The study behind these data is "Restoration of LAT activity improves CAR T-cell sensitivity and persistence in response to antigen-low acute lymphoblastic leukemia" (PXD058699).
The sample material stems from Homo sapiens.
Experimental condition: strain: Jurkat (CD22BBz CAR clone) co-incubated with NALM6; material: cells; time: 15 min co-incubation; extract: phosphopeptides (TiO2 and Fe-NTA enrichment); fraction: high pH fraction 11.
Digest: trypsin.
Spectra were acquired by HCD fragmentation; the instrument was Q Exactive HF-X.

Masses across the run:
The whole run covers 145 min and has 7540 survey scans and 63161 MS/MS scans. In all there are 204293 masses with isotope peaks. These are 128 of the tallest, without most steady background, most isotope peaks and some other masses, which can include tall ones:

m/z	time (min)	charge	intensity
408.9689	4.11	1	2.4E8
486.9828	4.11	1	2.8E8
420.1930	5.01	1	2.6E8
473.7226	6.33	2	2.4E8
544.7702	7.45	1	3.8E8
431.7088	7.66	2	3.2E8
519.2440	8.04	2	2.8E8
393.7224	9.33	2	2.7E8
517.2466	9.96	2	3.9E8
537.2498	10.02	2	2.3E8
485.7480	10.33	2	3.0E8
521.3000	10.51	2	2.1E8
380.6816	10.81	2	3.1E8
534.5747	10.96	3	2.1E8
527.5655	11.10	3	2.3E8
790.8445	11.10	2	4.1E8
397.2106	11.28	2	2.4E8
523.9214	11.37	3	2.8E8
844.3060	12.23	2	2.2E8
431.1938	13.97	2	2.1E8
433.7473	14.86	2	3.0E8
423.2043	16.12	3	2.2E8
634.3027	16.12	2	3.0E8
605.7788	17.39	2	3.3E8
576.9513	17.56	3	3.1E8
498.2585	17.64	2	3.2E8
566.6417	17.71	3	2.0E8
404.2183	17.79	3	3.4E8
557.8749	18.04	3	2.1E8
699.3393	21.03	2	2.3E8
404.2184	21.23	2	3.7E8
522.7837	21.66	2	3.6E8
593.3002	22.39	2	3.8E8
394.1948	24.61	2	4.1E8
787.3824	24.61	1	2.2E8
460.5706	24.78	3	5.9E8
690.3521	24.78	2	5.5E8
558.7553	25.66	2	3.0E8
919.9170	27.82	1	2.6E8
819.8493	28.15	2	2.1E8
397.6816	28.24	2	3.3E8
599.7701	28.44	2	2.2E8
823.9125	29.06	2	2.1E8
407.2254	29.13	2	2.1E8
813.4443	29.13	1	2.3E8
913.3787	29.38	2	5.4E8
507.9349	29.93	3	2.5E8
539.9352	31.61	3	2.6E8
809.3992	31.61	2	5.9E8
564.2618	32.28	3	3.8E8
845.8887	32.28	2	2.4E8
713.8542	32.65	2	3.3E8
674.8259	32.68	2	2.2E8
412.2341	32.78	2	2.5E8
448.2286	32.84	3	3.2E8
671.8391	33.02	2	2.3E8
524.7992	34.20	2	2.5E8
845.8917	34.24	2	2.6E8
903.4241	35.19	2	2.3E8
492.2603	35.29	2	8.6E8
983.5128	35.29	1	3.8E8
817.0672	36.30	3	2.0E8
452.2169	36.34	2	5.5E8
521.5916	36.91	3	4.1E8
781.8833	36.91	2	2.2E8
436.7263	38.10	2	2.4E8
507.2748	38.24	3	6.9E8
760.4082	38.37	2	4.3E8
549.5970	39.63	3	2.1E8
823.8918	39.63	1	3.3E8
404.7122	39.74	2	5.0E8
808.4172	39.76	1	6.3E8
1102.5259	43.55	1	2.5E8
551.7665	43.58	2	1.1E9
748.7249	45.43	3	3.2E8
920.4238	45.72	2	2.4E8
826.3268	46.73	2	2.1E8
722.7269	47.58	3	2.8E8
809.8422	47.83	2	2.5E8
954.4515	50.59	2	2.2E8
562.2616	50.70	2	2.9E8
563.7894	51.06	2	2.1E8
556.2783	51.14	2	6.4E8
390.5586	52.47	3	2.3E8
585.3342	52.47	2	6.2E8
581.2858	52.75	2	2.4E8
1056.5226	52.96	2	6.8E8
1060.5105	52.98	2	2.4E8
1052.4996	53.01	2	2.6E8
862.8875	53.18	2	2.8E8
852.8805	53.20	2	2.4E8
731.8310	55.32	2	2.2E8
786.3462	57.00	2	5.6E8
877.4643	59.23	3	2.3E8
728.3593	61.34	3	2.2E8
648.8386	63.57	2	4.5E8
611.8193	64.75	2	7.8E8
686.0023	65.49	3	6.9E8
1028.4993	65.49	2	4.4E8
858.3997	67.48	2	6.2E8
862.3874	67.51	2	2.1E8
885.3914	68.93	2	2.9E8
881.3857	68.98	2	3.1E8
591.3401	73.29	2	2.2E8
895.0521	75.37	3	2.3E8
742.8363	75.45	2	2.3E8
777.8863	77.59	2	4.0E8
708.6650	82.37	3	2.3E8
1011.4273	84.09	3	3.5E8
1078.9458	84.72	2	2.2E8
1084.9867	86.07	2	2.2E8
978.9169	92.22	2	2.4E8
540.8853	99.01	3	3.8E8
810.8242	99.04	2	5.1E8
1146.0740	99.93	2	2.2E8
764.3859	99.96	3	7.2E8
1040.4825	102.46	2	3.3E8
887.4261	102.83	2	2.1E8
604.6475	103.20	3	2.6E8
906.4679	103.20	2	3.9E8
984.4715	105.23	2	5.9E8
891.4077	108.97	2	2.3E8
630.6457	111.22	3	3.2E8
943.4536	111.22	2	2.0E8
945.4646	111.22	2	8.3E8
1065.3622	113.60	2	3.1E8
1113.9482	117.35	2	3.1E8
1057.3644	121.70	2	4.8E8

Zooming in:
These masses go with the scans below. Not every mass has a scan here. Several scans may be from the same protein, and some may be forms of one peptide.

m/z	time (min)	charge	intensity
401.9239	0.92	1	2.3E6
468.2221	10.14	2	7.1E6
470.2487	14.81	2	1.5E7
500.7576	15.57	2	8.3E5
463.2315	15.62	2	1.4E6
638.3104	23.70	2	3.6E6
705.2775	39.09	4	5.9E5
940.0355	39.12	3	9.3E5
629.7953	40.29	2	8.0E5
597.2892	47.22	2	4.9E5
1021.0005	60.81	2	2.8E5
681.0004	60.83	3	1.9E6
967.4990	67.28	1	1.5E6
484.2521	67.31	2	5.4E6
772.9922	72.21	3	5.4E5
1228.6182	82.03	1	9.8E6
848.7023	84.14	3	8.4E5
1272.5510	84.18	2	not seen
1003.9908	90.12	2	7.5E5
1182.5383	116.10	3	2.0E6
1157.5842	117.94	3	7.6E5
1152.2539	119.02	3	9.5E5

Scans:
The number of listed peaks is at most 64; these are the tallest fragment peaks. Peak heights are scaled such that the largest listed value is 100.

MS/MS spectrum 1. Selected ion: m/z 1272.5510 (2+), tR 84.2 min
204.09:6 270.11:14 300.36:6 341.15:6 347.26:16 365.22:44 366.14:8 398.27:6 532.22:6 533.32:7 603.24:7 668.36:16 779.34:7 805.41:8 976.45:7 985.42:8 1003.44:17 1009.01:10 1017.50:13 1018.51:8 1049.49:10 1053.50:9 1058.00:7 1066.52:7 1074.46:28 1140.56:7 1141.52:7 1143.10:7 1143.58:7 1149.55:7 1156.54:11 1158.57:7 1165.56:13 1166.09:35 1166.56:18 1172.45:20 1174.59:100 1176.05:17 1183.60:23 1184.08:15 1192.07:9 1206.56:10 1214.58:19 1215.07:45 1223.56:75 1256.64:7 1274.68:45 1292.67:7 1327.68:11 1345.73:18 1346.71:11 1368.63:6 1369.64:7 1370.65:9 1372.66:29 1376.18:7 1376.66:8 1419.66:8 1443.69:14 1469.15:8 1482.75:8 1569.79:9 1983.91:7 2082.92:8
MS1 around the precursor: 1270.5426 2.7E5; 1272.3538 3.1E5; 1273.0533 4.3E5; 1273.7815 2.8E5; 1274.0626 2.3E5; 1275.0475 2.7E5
Interpreted peaks:
ion	m/z
y3	365.22
y4	532.22
y5-H3PO4	533.32
b7-H3PO4	779.34
y20++	976.45
b9-H3PO4	1003.44
y21-H3PO4++	1009.01
y21-NH3++	1049.49
y21++	1058.00
y22-H3PO4++	1066.52
b10-H3PO4	1074.46
b10	1172.45
prec-H3PO4++	1223.56
y14-H3PO4	1274.68
y15-H3PO4	1345.73
y14	1372.66
y15	1443.69
y16-H3PO4	1482.75
y17-H3PO4	1569.79
Peptide call: S(+79.97)FDYGNLSHAPVSGAAASTVS(+79.97)PSR(+6.02)
Estimated probability: 0.90
Other candidates: -

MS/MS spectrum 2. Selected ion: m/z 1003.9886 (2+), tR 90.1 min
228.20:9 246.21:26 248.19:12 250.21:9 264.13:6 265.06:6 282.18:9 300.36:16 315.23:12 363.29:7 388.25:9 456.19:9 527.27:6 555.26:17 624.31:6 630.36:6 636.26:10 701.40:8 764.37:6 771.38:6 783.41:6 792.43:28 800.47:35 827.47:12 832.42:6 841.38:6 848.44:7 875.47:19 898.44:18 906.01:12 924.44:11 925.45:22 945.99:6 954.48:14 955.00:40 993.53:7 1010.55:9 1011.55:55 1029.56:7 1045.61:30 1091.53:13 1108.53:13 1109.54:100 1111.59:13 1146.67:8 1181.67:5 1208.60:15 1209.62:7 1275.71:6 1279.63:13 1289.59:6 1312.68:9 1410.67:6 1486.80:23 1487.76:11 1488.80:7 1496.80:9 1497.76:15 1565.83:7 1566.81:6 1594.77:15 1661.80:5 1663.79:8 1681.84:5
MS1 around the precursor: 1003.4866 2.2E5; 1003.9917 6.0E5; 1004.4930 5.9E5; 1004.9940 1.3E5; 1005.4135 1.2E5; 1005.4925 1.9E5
Interpreted peaks:
ion	m/z
b2-H2O	228.20
b2	246.21
y2	248.19
internal-S(+79.97)P	265.06
b3-H3PO4	315.23
y4-H3PO4	388.25
y10++	555.26
internal-PSPGWV	624.31
b6-H3PO4	630.36
b7-H3PO4	701.40
y6	771.38
b8-H3PO4	800.47
y8-H3PO4	827.47
b8	898.44
y8	925.45
prec-H3PO4++	955.00
y10-H3PO4	1011.55
y10-H2O	1091.53
y10	1109.54
y12-H3PO4	1181.67
y11	1208.60
y12	1279.63
y13-H3PO4	1312.68
y13	1410.67
y15-H3PO4	1496.80
y15	1594.77
b16-H3PO4	1661.80
y16-H3PO4	1663.79
Peptide call: LK(+4.03)S(+79.97)PSMAVPSPGWVAS(+79.97)PK(+4.03)
Estimated probability: 0.98
Other candidates: -

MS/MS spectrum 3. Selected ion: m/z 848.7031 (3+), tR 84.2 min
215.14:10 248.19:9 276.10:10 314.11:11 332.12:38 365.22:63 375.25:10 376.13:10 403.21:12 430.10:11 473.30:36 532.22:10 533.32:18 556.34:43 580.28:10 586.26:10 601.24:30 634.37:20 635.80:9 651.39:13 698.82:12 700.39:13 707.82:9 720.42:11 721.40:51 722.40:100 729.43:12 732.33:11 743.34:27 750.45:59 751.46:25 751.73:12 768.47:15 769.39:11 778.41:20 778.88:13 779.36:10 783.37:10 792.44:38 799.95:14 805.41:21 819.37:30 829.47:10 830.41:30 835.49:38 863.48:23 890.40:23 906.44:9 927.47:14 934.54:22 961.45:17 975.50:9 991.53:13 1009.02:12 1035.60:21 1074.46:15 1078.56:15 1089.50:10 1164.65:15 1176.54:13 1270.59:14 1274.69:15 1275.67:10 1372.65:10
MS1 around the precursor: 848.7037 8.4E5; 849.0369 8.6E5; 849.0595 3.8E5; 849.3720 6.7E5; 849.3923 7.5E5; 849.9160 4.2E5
Same neutral mass as scan 1, at another charge and at about the same time. Recurring here: scan 1's y3, y4 and y14.
Interpreted peaks:
ion	m/z
b3-H3PO4	332.12
y3	365.22
b3	430.10
y4	532.22
y5-H3PO4	533.32
b11-H3PO4++	586.26
y6-H3PO4	634.37
b12-H3PO4++	635.80
b14-H3PO4++	707.82
y7-H3PO4	721.40
y6	732.33
b15-H3PO4++	743.34
y8-H3PO4	792.44
y7	819.37
y9-H3PO4	863.48
y8	890.40
y20-H3PO4++	927.47
y9	961.45
y11-H3PO4	991.53
y21-H3PO4++	1009.02
b10-H3PO4	1074.46
y12-H3PO4	1078.56
y11	1089.50
y12	1176.54
b12-H3PO4	1270.59
y14-H3PO4	1274.69
y14	1372.65
Peptide call: S(+79.97)FDYGNLSHAPVSGAAASTVS(+79.97)PSR(+6.02)
Estimated probability: 0.98
Other candidates: -

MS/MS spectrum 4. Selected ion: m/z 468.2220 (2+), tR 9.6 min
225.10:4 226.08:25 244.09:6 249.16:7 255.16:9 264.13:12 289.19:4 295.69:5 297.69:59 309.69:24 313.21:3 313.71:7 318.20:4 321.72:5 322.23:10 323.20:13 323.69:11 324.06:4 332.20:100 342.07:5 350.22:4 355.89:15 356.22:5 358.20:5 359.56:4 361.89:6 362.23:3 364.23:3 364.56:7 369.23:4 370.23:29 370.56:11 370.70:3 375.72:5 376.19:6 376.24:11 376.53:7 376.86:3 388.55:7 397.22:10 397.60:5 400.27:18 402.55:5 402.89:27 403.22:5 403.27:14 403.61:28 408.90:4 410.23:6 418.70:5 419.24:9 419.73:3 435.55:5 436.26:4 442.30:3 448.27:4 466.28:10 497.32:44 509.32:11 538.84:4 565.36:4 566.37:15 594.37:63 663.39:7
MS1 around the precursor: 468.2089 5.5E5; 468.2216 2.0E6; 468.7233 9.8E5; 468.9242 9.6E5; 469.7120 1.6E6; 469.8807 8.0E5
Interpreted peaks: no assignments
Peptide call: no reliable match

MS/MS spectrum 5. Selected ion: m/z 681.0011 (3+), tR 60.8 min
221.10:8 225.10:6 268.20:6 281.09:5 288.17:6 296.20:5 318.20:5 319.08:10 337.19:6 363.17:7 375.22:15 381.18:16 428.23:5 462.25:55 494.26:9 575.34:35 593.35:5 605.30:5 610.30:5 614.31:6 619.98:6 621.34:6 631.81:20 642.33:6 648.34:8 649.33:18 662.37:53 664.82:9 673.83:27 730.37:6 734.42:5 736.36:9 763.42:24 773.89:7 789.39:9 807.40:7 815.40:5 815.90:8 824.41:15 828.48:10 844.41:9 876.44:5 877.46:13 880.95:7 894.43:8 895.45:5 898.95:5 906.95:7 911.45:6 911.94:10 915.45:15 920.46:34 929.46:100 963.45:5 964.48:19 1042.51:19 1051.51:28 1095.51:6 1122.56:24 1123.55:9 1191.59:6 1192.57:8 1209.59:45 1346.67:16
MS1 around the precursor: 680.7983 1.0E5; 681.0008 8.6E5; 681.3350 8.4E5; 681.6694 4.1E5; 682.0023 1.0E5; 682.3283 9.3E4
Interpreted peaks:
ion	m/z
internal-HS	225.10
b2	281.09
y5++	288.17
b3-H3PO4	296.20
y2	318.20
y3	375.22
y4	462.25
y5	575.34
y12++	605.30
prec-H3PO4+++	648.34
y6	662.37
y13-H2O++	664.82
y13++	673.83
y14++	730.37
b7-H3PO4	734.42
y7	763.42
y15++	773.89
y16-H2O++	815.40
y16-NH3++	815.90
y16++	824.41
y8	877.46
y17++	880.95
y18-H3PO4++	915.45
y9	964.48
y11	1122.56
y12-H2O	1191.59
y12-NH3	1192.57
y12	1209.59
y13	1346.67
Peptide call: IS(+79.97)LTSLHSASSNTSLSGHR(+6.02)
Estimated probability: 0.98
Other candidates: -

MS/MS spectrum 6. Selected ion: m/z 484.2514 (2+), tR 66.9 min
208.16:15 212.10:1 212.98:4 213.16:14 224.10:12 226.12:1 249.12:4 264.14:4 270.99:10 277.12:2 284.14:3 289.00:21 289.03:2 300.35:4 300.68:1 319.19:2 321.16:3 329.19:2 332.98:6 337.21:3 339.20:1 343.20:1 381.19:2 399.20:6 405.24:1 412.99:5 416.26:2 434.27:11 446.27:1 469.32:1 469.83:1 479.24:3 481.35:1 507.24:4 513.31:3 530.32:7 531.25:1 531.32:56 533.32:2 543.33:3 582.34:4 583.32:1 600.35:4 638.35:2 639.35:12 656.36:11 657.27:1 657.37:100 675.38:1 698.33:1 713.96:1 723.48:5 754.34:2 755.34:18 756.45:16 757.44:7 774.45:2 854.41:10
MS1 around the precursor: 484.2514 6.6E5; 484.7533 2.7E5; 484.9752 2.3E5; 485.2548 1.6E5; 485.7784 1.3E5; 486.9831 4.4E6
Interpreted peaks:
ion	m/z
b2	213.16
internal-PW	284.14
y5-H3PO4++	300.68
y6-H3PO4++	329.19
b4-H3PO4	339.20
internal-PPW	381.19
y3-H2O	416.26
y3	434.27
y4-H2O	513.31
y4	531.32
y5-H3PO4	600.35
y6-H3PO4	657.37
y6	755.34
y7	854.41
Peptide call: LVGS(+79.97)PPWK(+4.03)
Estimated probability: 0.99
Other candidates: -

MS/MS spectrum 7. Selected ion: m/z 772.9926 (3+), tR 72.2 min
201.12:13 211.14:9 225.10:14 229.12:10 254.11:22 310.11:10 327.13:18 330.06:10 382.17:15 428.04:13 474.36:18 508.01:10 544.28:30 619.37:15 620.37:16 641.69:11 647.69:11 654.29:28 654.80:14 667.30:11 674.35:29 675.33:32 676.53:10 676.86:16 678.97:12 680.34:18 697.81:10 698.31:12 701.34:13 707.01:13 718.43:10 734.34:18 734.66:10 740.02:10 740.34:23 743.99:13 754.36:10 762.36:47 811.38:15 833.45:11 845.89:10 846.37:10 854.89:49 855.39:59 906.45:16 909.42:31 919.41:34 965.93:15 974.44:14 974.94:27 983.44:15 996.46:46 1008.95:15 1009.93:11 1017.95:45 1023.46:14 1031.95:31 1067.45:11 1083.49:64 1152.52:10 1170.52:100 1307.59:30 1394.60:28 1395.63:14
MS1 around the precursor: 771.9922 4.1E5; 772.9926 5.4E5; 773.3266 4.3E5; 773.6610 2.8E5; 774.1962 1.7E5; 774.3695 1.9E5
Interpreted peaks:
ion	m/z
internal-LS	201.12
internal-SH	225.10
b3-H3PO4	254.11
b4-H3PO4	382.17
y4	544.28
y11++	654.29
y5	675.33
y12++	697.81
y12++ iso1	698.31
prec-H3PO4+++	740.34
y19+++	743.99
y13++	754.36
y6	762.36
y14++	811.38
y15-H2O++	845.89
y15-NH3++	846.37
y15++	854.89
y15++ iso1	855.39
y7	909.42
y16++	919.41
y17-H2O++	974.44
y17-NH3++	974.94
y17++	983.44
y8	996.46
y18-H3PO4++	1017.95
y9	1083.49
y10-H2O	1152.52
y10	1170.52
y11	1307.59
y12	1394.60
Peptide call: SPS(+79.97)QESNLSHSSSFSMSFER(+6.02)
Estimated probability: 0.55
Other candidates: S(+79.97)PSQESNLSHSSSFSMSFER(+6.02) (0.40)
Too few site-determining ions to place the modification firmly.

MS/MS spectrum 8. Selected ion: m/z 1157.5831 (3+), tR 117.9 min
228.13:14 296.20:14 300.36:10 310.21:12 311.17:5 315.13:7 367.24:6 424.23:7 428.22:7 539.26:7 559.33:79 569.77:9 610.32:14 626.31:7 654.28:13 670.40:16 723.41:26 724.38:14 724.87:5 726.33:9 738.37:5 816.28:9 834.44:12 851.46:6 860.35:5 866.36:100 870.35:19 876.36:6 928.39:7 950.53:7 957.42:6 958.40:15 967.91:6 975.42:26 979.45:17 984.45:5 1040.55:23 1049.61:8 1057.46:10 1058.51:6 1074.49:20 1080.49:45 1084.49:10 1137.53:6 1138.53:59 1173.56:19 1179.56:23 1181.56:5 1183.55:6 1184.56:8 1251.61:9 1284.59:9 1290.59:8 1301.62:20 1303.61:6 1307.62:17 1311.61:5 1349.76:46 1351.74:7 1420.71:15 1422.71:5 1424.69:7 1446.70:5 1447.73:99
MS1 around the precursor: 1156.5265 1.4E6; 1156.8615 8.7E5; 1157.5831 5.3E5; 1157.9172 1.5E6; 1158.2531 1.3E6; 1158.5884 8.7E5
Interpreted peaks:
ion	m/z
internal-VQ	228.13
internal-PVV	296.20
internal-IPV	310.21
internal-AEN	315.13
internal-PVVA	367.24
internal-AENI	428.22
y5	559.33
y10++	569.77
internal-PVVAEN	610.32
y11++	626.31
y13++	724.38
y6	726.33
b8	876.36
y8	928.39
b9-H2O	957.42
b9-NH3	958.40
b9	975.42
y10-H3PO4	1040.55
b10-NH3	1057.46
b10	1074.49
y10	1138.53
b11	1173.56
y11	1251.61
b12-NH3	1284.59
b12	1301.62
y13-H3PO4	1349.76
y13	1447.73
Peptide call: ATM(+15.99)AQNENVVVQPVVAENIPVIPLSDS(+79.97)PPPSR(+6.02)
Estimated probability: 0.85
Other candidates: none of these (0.15)

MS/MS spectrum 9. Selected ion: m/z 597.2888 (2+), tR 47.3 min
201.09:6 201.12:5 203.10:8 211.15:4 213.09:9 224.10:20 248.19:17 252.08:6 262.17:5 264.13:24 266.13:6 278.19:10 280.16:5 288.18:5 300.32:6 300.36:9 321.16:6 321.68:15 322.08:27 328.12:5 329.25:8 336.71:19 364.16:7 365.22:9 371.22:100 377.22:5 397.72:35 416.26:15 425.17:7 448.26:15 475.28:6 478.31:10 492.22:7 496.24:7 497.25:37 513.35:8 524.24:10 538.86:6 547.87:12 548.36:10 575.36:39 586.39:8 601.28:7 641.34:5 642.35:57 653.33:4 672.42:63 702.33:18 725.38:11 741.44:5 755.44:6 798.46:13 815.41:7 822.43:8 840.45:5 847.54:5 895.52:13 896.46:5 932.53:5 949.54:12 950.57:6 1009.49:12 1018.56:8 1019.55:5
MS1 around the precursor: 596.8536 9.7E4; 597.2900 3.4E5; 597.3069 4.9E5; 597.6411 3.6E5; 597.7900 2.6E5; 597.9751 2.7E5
Interpreted peaks:
ion	m/z
b2	201.09
internal-LS	201.12
internal-PL	211.15
y2	278.19
y5++	288.18
internal-PGS(+79.97)	322.08
y6++	336.71
y3	365.22
y7-H3PO4++	371.22
y9-H3PO4++	448.26
y4	478.31
y9++	497.25
y5	575.36
y6	672.42
y7-H3PO4	741.44
y8-H3PO4	798.46
y9-H3PO4	895.52
Peptide call: EAPGS(+79.97)PPLSPR(+6.02)
Estimated probability: 0.99
Other candidates: -

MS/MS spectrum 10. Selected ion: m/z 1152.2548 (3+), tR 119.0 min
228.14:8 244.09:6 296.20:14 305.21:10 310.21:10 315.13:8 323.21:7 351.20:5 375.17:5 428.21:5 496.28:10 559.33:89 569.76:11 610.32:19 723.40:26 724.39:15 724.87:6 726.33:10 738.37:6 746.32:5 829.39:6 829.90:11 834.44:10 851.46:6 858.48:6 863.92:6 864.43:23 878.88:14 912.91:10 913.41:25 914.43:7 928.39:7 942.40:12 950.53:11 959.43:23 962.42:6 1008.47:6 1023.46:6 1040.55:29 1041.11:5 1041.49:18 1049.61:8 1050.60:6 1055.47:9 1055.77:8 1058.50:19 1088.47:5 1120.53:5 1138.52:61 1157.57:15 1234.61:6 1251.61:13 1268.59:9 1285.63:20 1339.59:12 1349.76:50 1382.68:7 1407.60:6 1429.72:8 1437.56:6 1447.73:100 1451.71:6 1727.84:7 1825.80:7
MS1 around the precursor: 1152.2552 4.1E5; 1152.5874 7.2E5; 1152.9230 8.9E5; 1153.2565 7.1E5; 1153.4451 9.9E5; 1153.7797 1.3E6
Relative to scan 8, the neutral mass is about 15.98 Da lighter. Shared peaks include that scan's y5, y6, y8, y10, y10++, y11 and y13. Moved by the same mass: that scan's b9 to 959.43, b10 to 1058.50, b11 to 1157.57, b12 to 1285.63.
Interpreted peaks:
ion	m/z
internal-VQ	228.14
internal-NE	244.09
internal-PVV	296.20
internal-IPV	310.21
internal-AEN	315.13
b4	375.17
internal-AENI	428.21
internal-PVVAE	496.28
y5	559.33
y10++	569.76
internal-PVVAEN	610.32
y6	726.33
b7	746.32
y8	928.39
b9-NH3	942.40
b9	959.43
y9-H2O	1023.46
y10-H3PO4	1040.55
b10	1058.50
y10-H2O	1120.53
y10	1138.52
b11	1157.57
y11	1251.61
b12-NH3	1268.59
b12	1285.63
y13-H3PO4	1349.76
b13	1382.68
y13-H2O	1429.72
y13	1447.73
Peptide call: ATMAQNENVVVQPVVAENIPVIPLSDS(+79.97)PPPSR(+6.02)
Estimated probability: 0.90
Other candidates: -

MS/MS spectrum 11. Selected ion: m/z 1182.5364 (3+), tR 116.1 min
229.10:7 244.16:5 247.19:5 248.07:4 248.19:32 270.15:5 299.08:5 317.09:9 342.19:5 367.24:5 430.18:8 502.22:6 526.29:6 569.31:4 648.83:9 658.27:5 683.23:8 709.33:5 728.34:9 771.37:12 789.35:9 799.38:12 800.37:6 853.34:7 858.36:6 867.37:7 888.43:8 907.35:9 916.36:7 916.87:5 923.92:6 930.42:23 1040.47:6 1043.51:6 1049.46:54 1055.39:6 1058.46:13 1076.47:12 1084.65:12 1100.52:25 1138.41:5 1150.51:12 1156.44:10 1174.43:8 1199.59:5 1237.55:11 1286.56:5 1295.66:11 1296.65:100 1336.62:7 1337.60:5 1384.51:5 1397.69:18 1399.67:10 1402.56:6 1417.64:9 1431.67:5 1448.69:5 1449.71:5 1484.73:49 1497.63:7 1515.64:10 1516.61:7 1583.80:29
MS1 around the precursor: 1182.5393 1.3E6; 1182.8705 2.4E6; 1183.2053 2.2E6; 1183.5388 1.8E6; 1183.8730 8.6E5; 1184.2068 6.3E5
Interpreted peaks:
ion	m/z
internal-PM	229.10
b2-H2O	244.16
internal-C(+57.02)S	248.07
y2	248.19
internal-PMI	342.19
internal-PVGI	367.24
internal-PMIC(+57.02)	502.22
y4	526.29
internal-PVGIMA	569.31
y12++	648.83
b13-H3PO4++	709.33
y6	728.34
b14-H3PO4++	789.35
y7	799.38
b16-H2O++	916.36
y8	930.42
y9	1043.51
b9-H2O	1055.39
b10-H3PO4	1076.47
y10	1100.52
b10-H2O	1156.44
b10	1174.43
y11	1199.59
y12	1296.65
b12-H2O	1384.51
y13	1397.69
b12	1402.56
b13-H3PO4	1417.64
y14	1484.73
b13-H2O	1497.63
b13	1515.64
y15	1583.80
Peptide call: EK(+4.03)S(+79.97)VGDEEDTPMIC(+57.02)SSIVSTPVGIMASDYDPK(+4.03)
Estimated probability: 0.95
Other candidates: EK(+4.03)SVGDEEDT(+79.97)PMIC(+57.02)SSIVSTPVGIMASDYDPK(+4.03) (0.05)
Too few site-determining ions to place the modification firmly.

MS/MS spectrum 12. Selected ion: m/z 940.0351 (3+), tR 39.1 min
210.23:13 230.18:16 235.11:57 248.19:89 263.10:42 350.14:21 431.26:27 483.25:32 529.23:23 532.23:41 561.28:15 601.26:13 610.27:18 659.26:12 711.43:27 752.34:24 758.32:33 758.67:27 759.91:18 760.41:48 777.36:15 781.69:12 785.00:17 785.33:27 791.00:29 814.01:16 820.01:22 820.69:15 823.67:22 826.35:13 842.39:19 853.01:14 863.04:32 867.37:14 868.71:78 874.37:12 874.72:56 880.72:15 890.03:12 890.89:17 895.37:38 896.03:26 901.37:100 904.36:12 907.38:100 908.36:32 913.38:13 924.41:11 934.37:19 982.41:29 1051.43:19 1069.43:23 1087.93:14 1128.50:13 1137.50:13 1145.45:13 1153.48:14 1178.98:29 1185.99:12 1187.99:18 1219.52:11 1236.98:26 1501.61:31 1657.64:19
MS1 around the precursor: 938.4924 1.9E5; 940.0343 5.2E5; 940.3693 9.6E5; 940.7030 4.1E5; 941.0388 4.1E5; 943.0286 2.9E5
Interpreted peaks:
ion	m/z
y2-H2O	230.18
a2	235.11
y2	248.19
b2	263.10
b3	350.14
y4-H3PO4	431.26
y8-H3PO4++	483.25
y4	529.23
y8++	532.23
y10-H3PO4++	610.27
y10++	659.26
b7	758.32
y21+++	823.67
y14-H3PO4++	826.35
b8	895.37
prec-H3PO4+++	907.38
y16-H3PO4++	913.38
prec-NH3+++	934.37
b9	982.41
b10-H2O	1051.43
b10	1069.43
b19++	1087.93
y20-H3PO4++	1137.50
b20++	1145.45
b21-H3PO4++	1153.48
y21-H3PO4++	1185.99
y10-H3PO4	1219.52
b22-H3PO4++	1236.98
b14	1501.61
b16-H3PO4	1657.64
Peptide call: DFSPSSHHSSPGYDSS(+79.97)PC(+57.02)R(+6.02)DNS(+79.97)PK(+4.03)
Estimated probability: 0.85
Other candidates: DFSPSSHHSSPGYDS(+79.97)SPC(+57.02)R(+6.02)DNS(+79.97)PK(+4.03) (0.10)
Too few site-determining ions to place the modification firmly.

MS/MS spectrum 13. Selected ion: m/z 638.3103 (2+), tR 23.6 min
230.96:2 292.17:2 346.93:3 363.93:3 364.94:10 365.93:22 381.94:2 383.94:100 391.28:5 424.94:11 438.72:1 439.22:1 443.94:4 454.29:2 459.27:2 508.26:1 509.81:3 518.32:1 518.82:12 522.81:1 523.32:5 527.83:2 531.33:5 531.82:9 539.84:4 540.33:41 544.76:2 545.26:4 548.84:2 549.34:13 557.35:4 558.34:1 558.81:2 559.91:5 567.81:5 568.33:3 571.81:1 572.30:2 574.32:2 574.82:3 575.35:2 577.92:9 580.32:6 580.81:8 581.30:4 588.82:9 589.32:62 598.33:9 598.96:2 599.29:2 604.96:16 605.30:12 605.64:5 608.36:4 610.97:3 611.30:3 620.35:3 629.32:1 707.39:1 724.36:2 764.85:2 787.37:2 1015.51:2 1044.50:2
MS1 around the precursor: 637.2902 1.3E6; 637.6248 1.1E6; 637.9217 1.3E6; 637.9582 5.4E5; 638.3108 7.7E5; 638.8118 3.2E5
Interpreted peaks: no assignments
Peptide call: unidentified

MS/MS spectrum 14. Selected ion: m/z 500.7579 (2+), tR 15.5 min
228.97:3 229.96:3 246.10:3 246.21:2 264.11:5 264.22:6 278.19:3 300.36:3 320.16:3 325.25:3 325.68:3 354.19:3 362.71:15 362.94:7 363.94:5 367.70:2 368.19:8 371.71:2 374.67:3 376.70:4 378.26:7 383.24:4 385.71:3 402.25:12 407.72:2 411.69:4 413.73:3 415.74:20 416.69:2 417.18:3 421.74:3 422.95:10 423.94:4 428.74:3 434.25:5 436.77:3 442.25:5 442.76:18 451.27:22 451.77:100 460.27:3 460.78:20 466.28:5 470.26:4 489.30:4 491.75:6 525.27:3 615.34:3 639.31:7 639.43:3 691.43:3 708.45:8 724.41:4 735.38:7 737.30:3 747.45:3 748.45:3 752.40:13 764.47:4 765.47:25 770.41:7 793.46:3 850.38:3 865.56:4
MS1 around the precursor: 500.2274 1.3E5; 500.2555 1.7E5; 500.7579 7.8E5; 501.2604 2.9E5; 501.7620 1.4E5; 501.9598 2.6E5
Interpreted peaks:
ion	m/z
y2-H2O	246.21
b3-H3PO4	264.11
y2	264.22
b6-H3PO4++	320.16
b7-H3PO4++	376.70
y3	378.26
y7-H3PO4++	383.24
b7-H2O++	416.69
b7-NH3++	417.18
prec-H3PO4++	451.77
y4-H2O	489.30
prec-H2O++	491.75
b5-H3PO4	525.27
b6-H3PO4	639.31
y5	639.43
y6-H3PO4	708.45
b6	737.30
b7-H3PO4	752.40
y7-H3PO4	765.47
b7	850.38
Peptide call: HGS(+79.97)K(+4.03)ENLK(+4.03)
Estimated probability: 0.99
Other candidates: -

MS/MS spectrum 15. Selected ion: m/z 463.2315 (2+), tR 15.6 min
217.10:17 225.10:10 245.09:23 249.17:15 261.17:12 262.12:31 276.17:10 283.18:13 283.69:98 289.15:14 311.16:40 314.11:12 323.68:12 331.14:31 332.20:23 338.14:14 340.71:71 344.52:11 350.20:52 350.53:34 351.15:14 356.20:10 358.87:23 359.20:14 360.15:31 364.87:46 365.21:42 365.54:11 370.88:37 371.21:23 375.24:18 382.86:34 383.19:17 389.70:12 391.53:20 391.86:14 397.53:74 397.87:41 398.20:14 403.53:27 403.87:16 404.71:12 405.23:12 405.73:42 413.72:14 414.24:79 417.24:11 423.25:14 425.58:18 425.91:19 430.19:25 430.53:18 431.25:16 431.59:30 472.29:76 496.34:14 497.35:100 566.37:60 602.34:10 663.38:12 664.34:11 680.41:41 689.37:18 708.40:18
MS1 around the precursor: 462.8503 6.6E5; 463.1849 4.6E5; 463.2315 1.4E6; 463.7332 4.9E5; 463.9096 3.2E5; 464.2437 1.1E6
Interpreted peaks:
ion	m/z
b2-NH3	245.09
y4++	249.17
b2	262.12
y5-H3PO4++	283.69
b3-H3PO4	331.14
y6-H3PO4++	340.71
y6++	389.70
prec-H3PO4++	414.24
y4	497.35
y5-H3PO4	566.37
y5	664.34
y6-H3PO4	680.41
Peptide call: FNS(+79.97)PSK(+4.03)R(+6.02)
Estimated probability: 0.95
Other candidates: -

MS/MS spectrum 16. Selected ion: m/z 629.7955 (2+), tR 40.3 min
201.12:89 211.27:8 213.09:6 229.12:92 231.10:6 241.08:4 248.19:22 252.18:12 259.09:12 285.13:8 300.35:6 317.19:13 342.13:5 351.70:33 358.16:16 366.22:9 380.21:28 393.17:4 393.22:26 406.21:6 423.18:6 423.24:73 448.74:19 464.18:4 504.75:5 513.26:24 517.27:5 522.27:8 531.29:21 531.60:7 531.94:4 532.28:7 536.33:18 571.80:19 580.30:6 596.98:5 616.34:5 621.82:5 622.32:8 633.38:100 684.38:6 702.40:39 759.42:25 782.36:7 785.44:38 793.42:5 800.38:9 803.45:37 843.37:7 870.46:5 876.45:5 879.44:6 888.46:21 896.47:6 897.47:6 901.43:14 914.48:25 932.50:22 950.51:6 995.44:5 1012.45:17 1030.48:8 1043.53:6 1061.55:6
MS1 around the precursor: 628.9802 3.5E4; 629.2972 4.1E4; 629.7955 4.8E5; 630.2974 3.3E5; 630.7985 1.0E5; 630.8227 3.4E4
Interpreted peaks:
ion	m/z
a2	201.12
internal-ET-H2O	213.09
b2	229.12
internal-ET	231.10
internal-EE-H2O	241.08
y2	252.18
internal-EE	259.09
y6++	317.19
y7-H3PO4++	351.70
b3	358.16
y3	366.22
y4-NH3	406.21
y4	423.24
y5	536.33
y6	633.38
y7-H3PO4	702.40
y7-H2O	782.36
y7	800.38
y8-H3PO4	803.45
y8	901.43
y9-H3PO4	932.50
y9-H2O	1012.45
y9	1030.48
Peptide call: VEETS(+79.97)PLGNAR(+6.02)
Estimated probability: 0.99
Other candidates: -

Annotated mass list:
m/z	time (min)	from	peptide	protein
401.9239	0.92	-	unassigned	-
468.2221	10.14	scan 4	unassigned	-
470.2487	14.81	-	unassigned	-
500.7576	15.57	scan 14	HGS(+79.97)K(+4.03)ENLK(+4.03)	NKTR
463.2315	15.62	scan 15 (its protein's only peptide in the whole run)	FNS(+79.97)PSK(+4.03)R(+6.02)	MDM4 (rests on one peptide)
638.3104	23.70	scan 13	unassigned	-
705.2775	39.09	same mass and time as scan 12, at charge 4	DFSPSSHHSSPGYDSS(+79.97)PC(+57.02)R(+6.02)DNS(+79.97)PK(+4.03) (site uncertain)	HIVEP2
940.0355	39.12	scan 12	DFSPSSHHSSPGYDSS(+79.97)PC(+57.02)R(+6.02)DNS(+79.97)PK(+4.03) (site uncertain)	HIVEP2
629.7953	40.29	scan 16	VEETS(+79.97)PLGNAR(+6.02)	NKTR
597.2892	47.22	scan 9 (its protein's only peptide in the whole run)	EAPGS(+79.97)PPLSPR(+6.02)	BCL9L (rests on one peptide)
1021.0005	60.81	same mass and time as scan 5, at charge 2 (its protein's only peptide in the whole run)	IS(+79.97)LTSLHSASSNTSLSGHR(+6.02)	SHKBP1 (rests on one peptide)
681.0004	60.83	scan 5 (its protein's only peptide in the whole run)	IS(+79.97)LTSLHSASSNTSLSGHR(+6.02)	SHKBP1 (rests on one peptide)
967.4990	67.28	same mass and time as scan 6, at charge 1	LVGS(+79.97)PPWK(+4.03)	RPAIN
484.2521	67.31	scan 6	LVGS(+79.97)PPWK(+4.03)	RPAIN
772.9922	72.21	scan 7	SPS(+79.97)QESNLSHSSSFSMSFER(+6.02) (site uncertain)	HIVEP2
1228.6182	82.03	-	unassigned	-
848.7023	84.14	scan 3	S(+79.97)FDYGNLSHAPVSGAAASTVS(+79.97)PSR(+6.02)	HIVEP2
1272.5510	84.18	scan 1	S(+79.97)FDYGNLSHAPVSGAAASTVS(+79.97)PSR(+6.02)	HIVEP2
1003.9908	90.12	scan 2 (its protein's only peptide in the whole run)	LK(+4.03)S(+79.97)PSMAVPSPGWVAS(+79.97)PK(+4.03)	BCL9L (rests on one peptide)
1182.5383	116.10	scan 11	EK(+4.03)S(+79.97)VGDEEDTPMIC(+57.02)SSIVSTPVGIMASDYDPK(+4.03) (site uncertain)	HIVEP2
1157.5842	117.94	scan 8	ATM(+15.99)AQNENVVVQPVVAENIPVIPLSDS(+79.97)PPPSR(+6.02)	NKTR
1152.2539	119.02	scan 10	ATMAQNENVVVQPVVAENIPVIPLSDS(+79.97)PPPSR(+6.02)	NKTR

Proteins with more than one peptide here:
- Scans 1, 3, 7, 11 and 12: 4 peptides of Transcription factor HIVEP2 (HIVEP2, P31629). These scans cover residues 700-731, 966-985, 1050-1073 and 2038-2061 of its 2446 residues.
- Scans 2 and 9: 2 peptides of B-cell CLL/lymphoma 9-like protein (BCL9L, Q86UU0). These scans cover residues 17-27 and 995-1012 of its 1499 residues.
- Scans 8, 10, 14 and 16: 3 peptides of NK-tumor recognition protein (NKTR, P30414). These scans cover residues 587-618, 979-986 and 1142-1152 of its 1462 residues.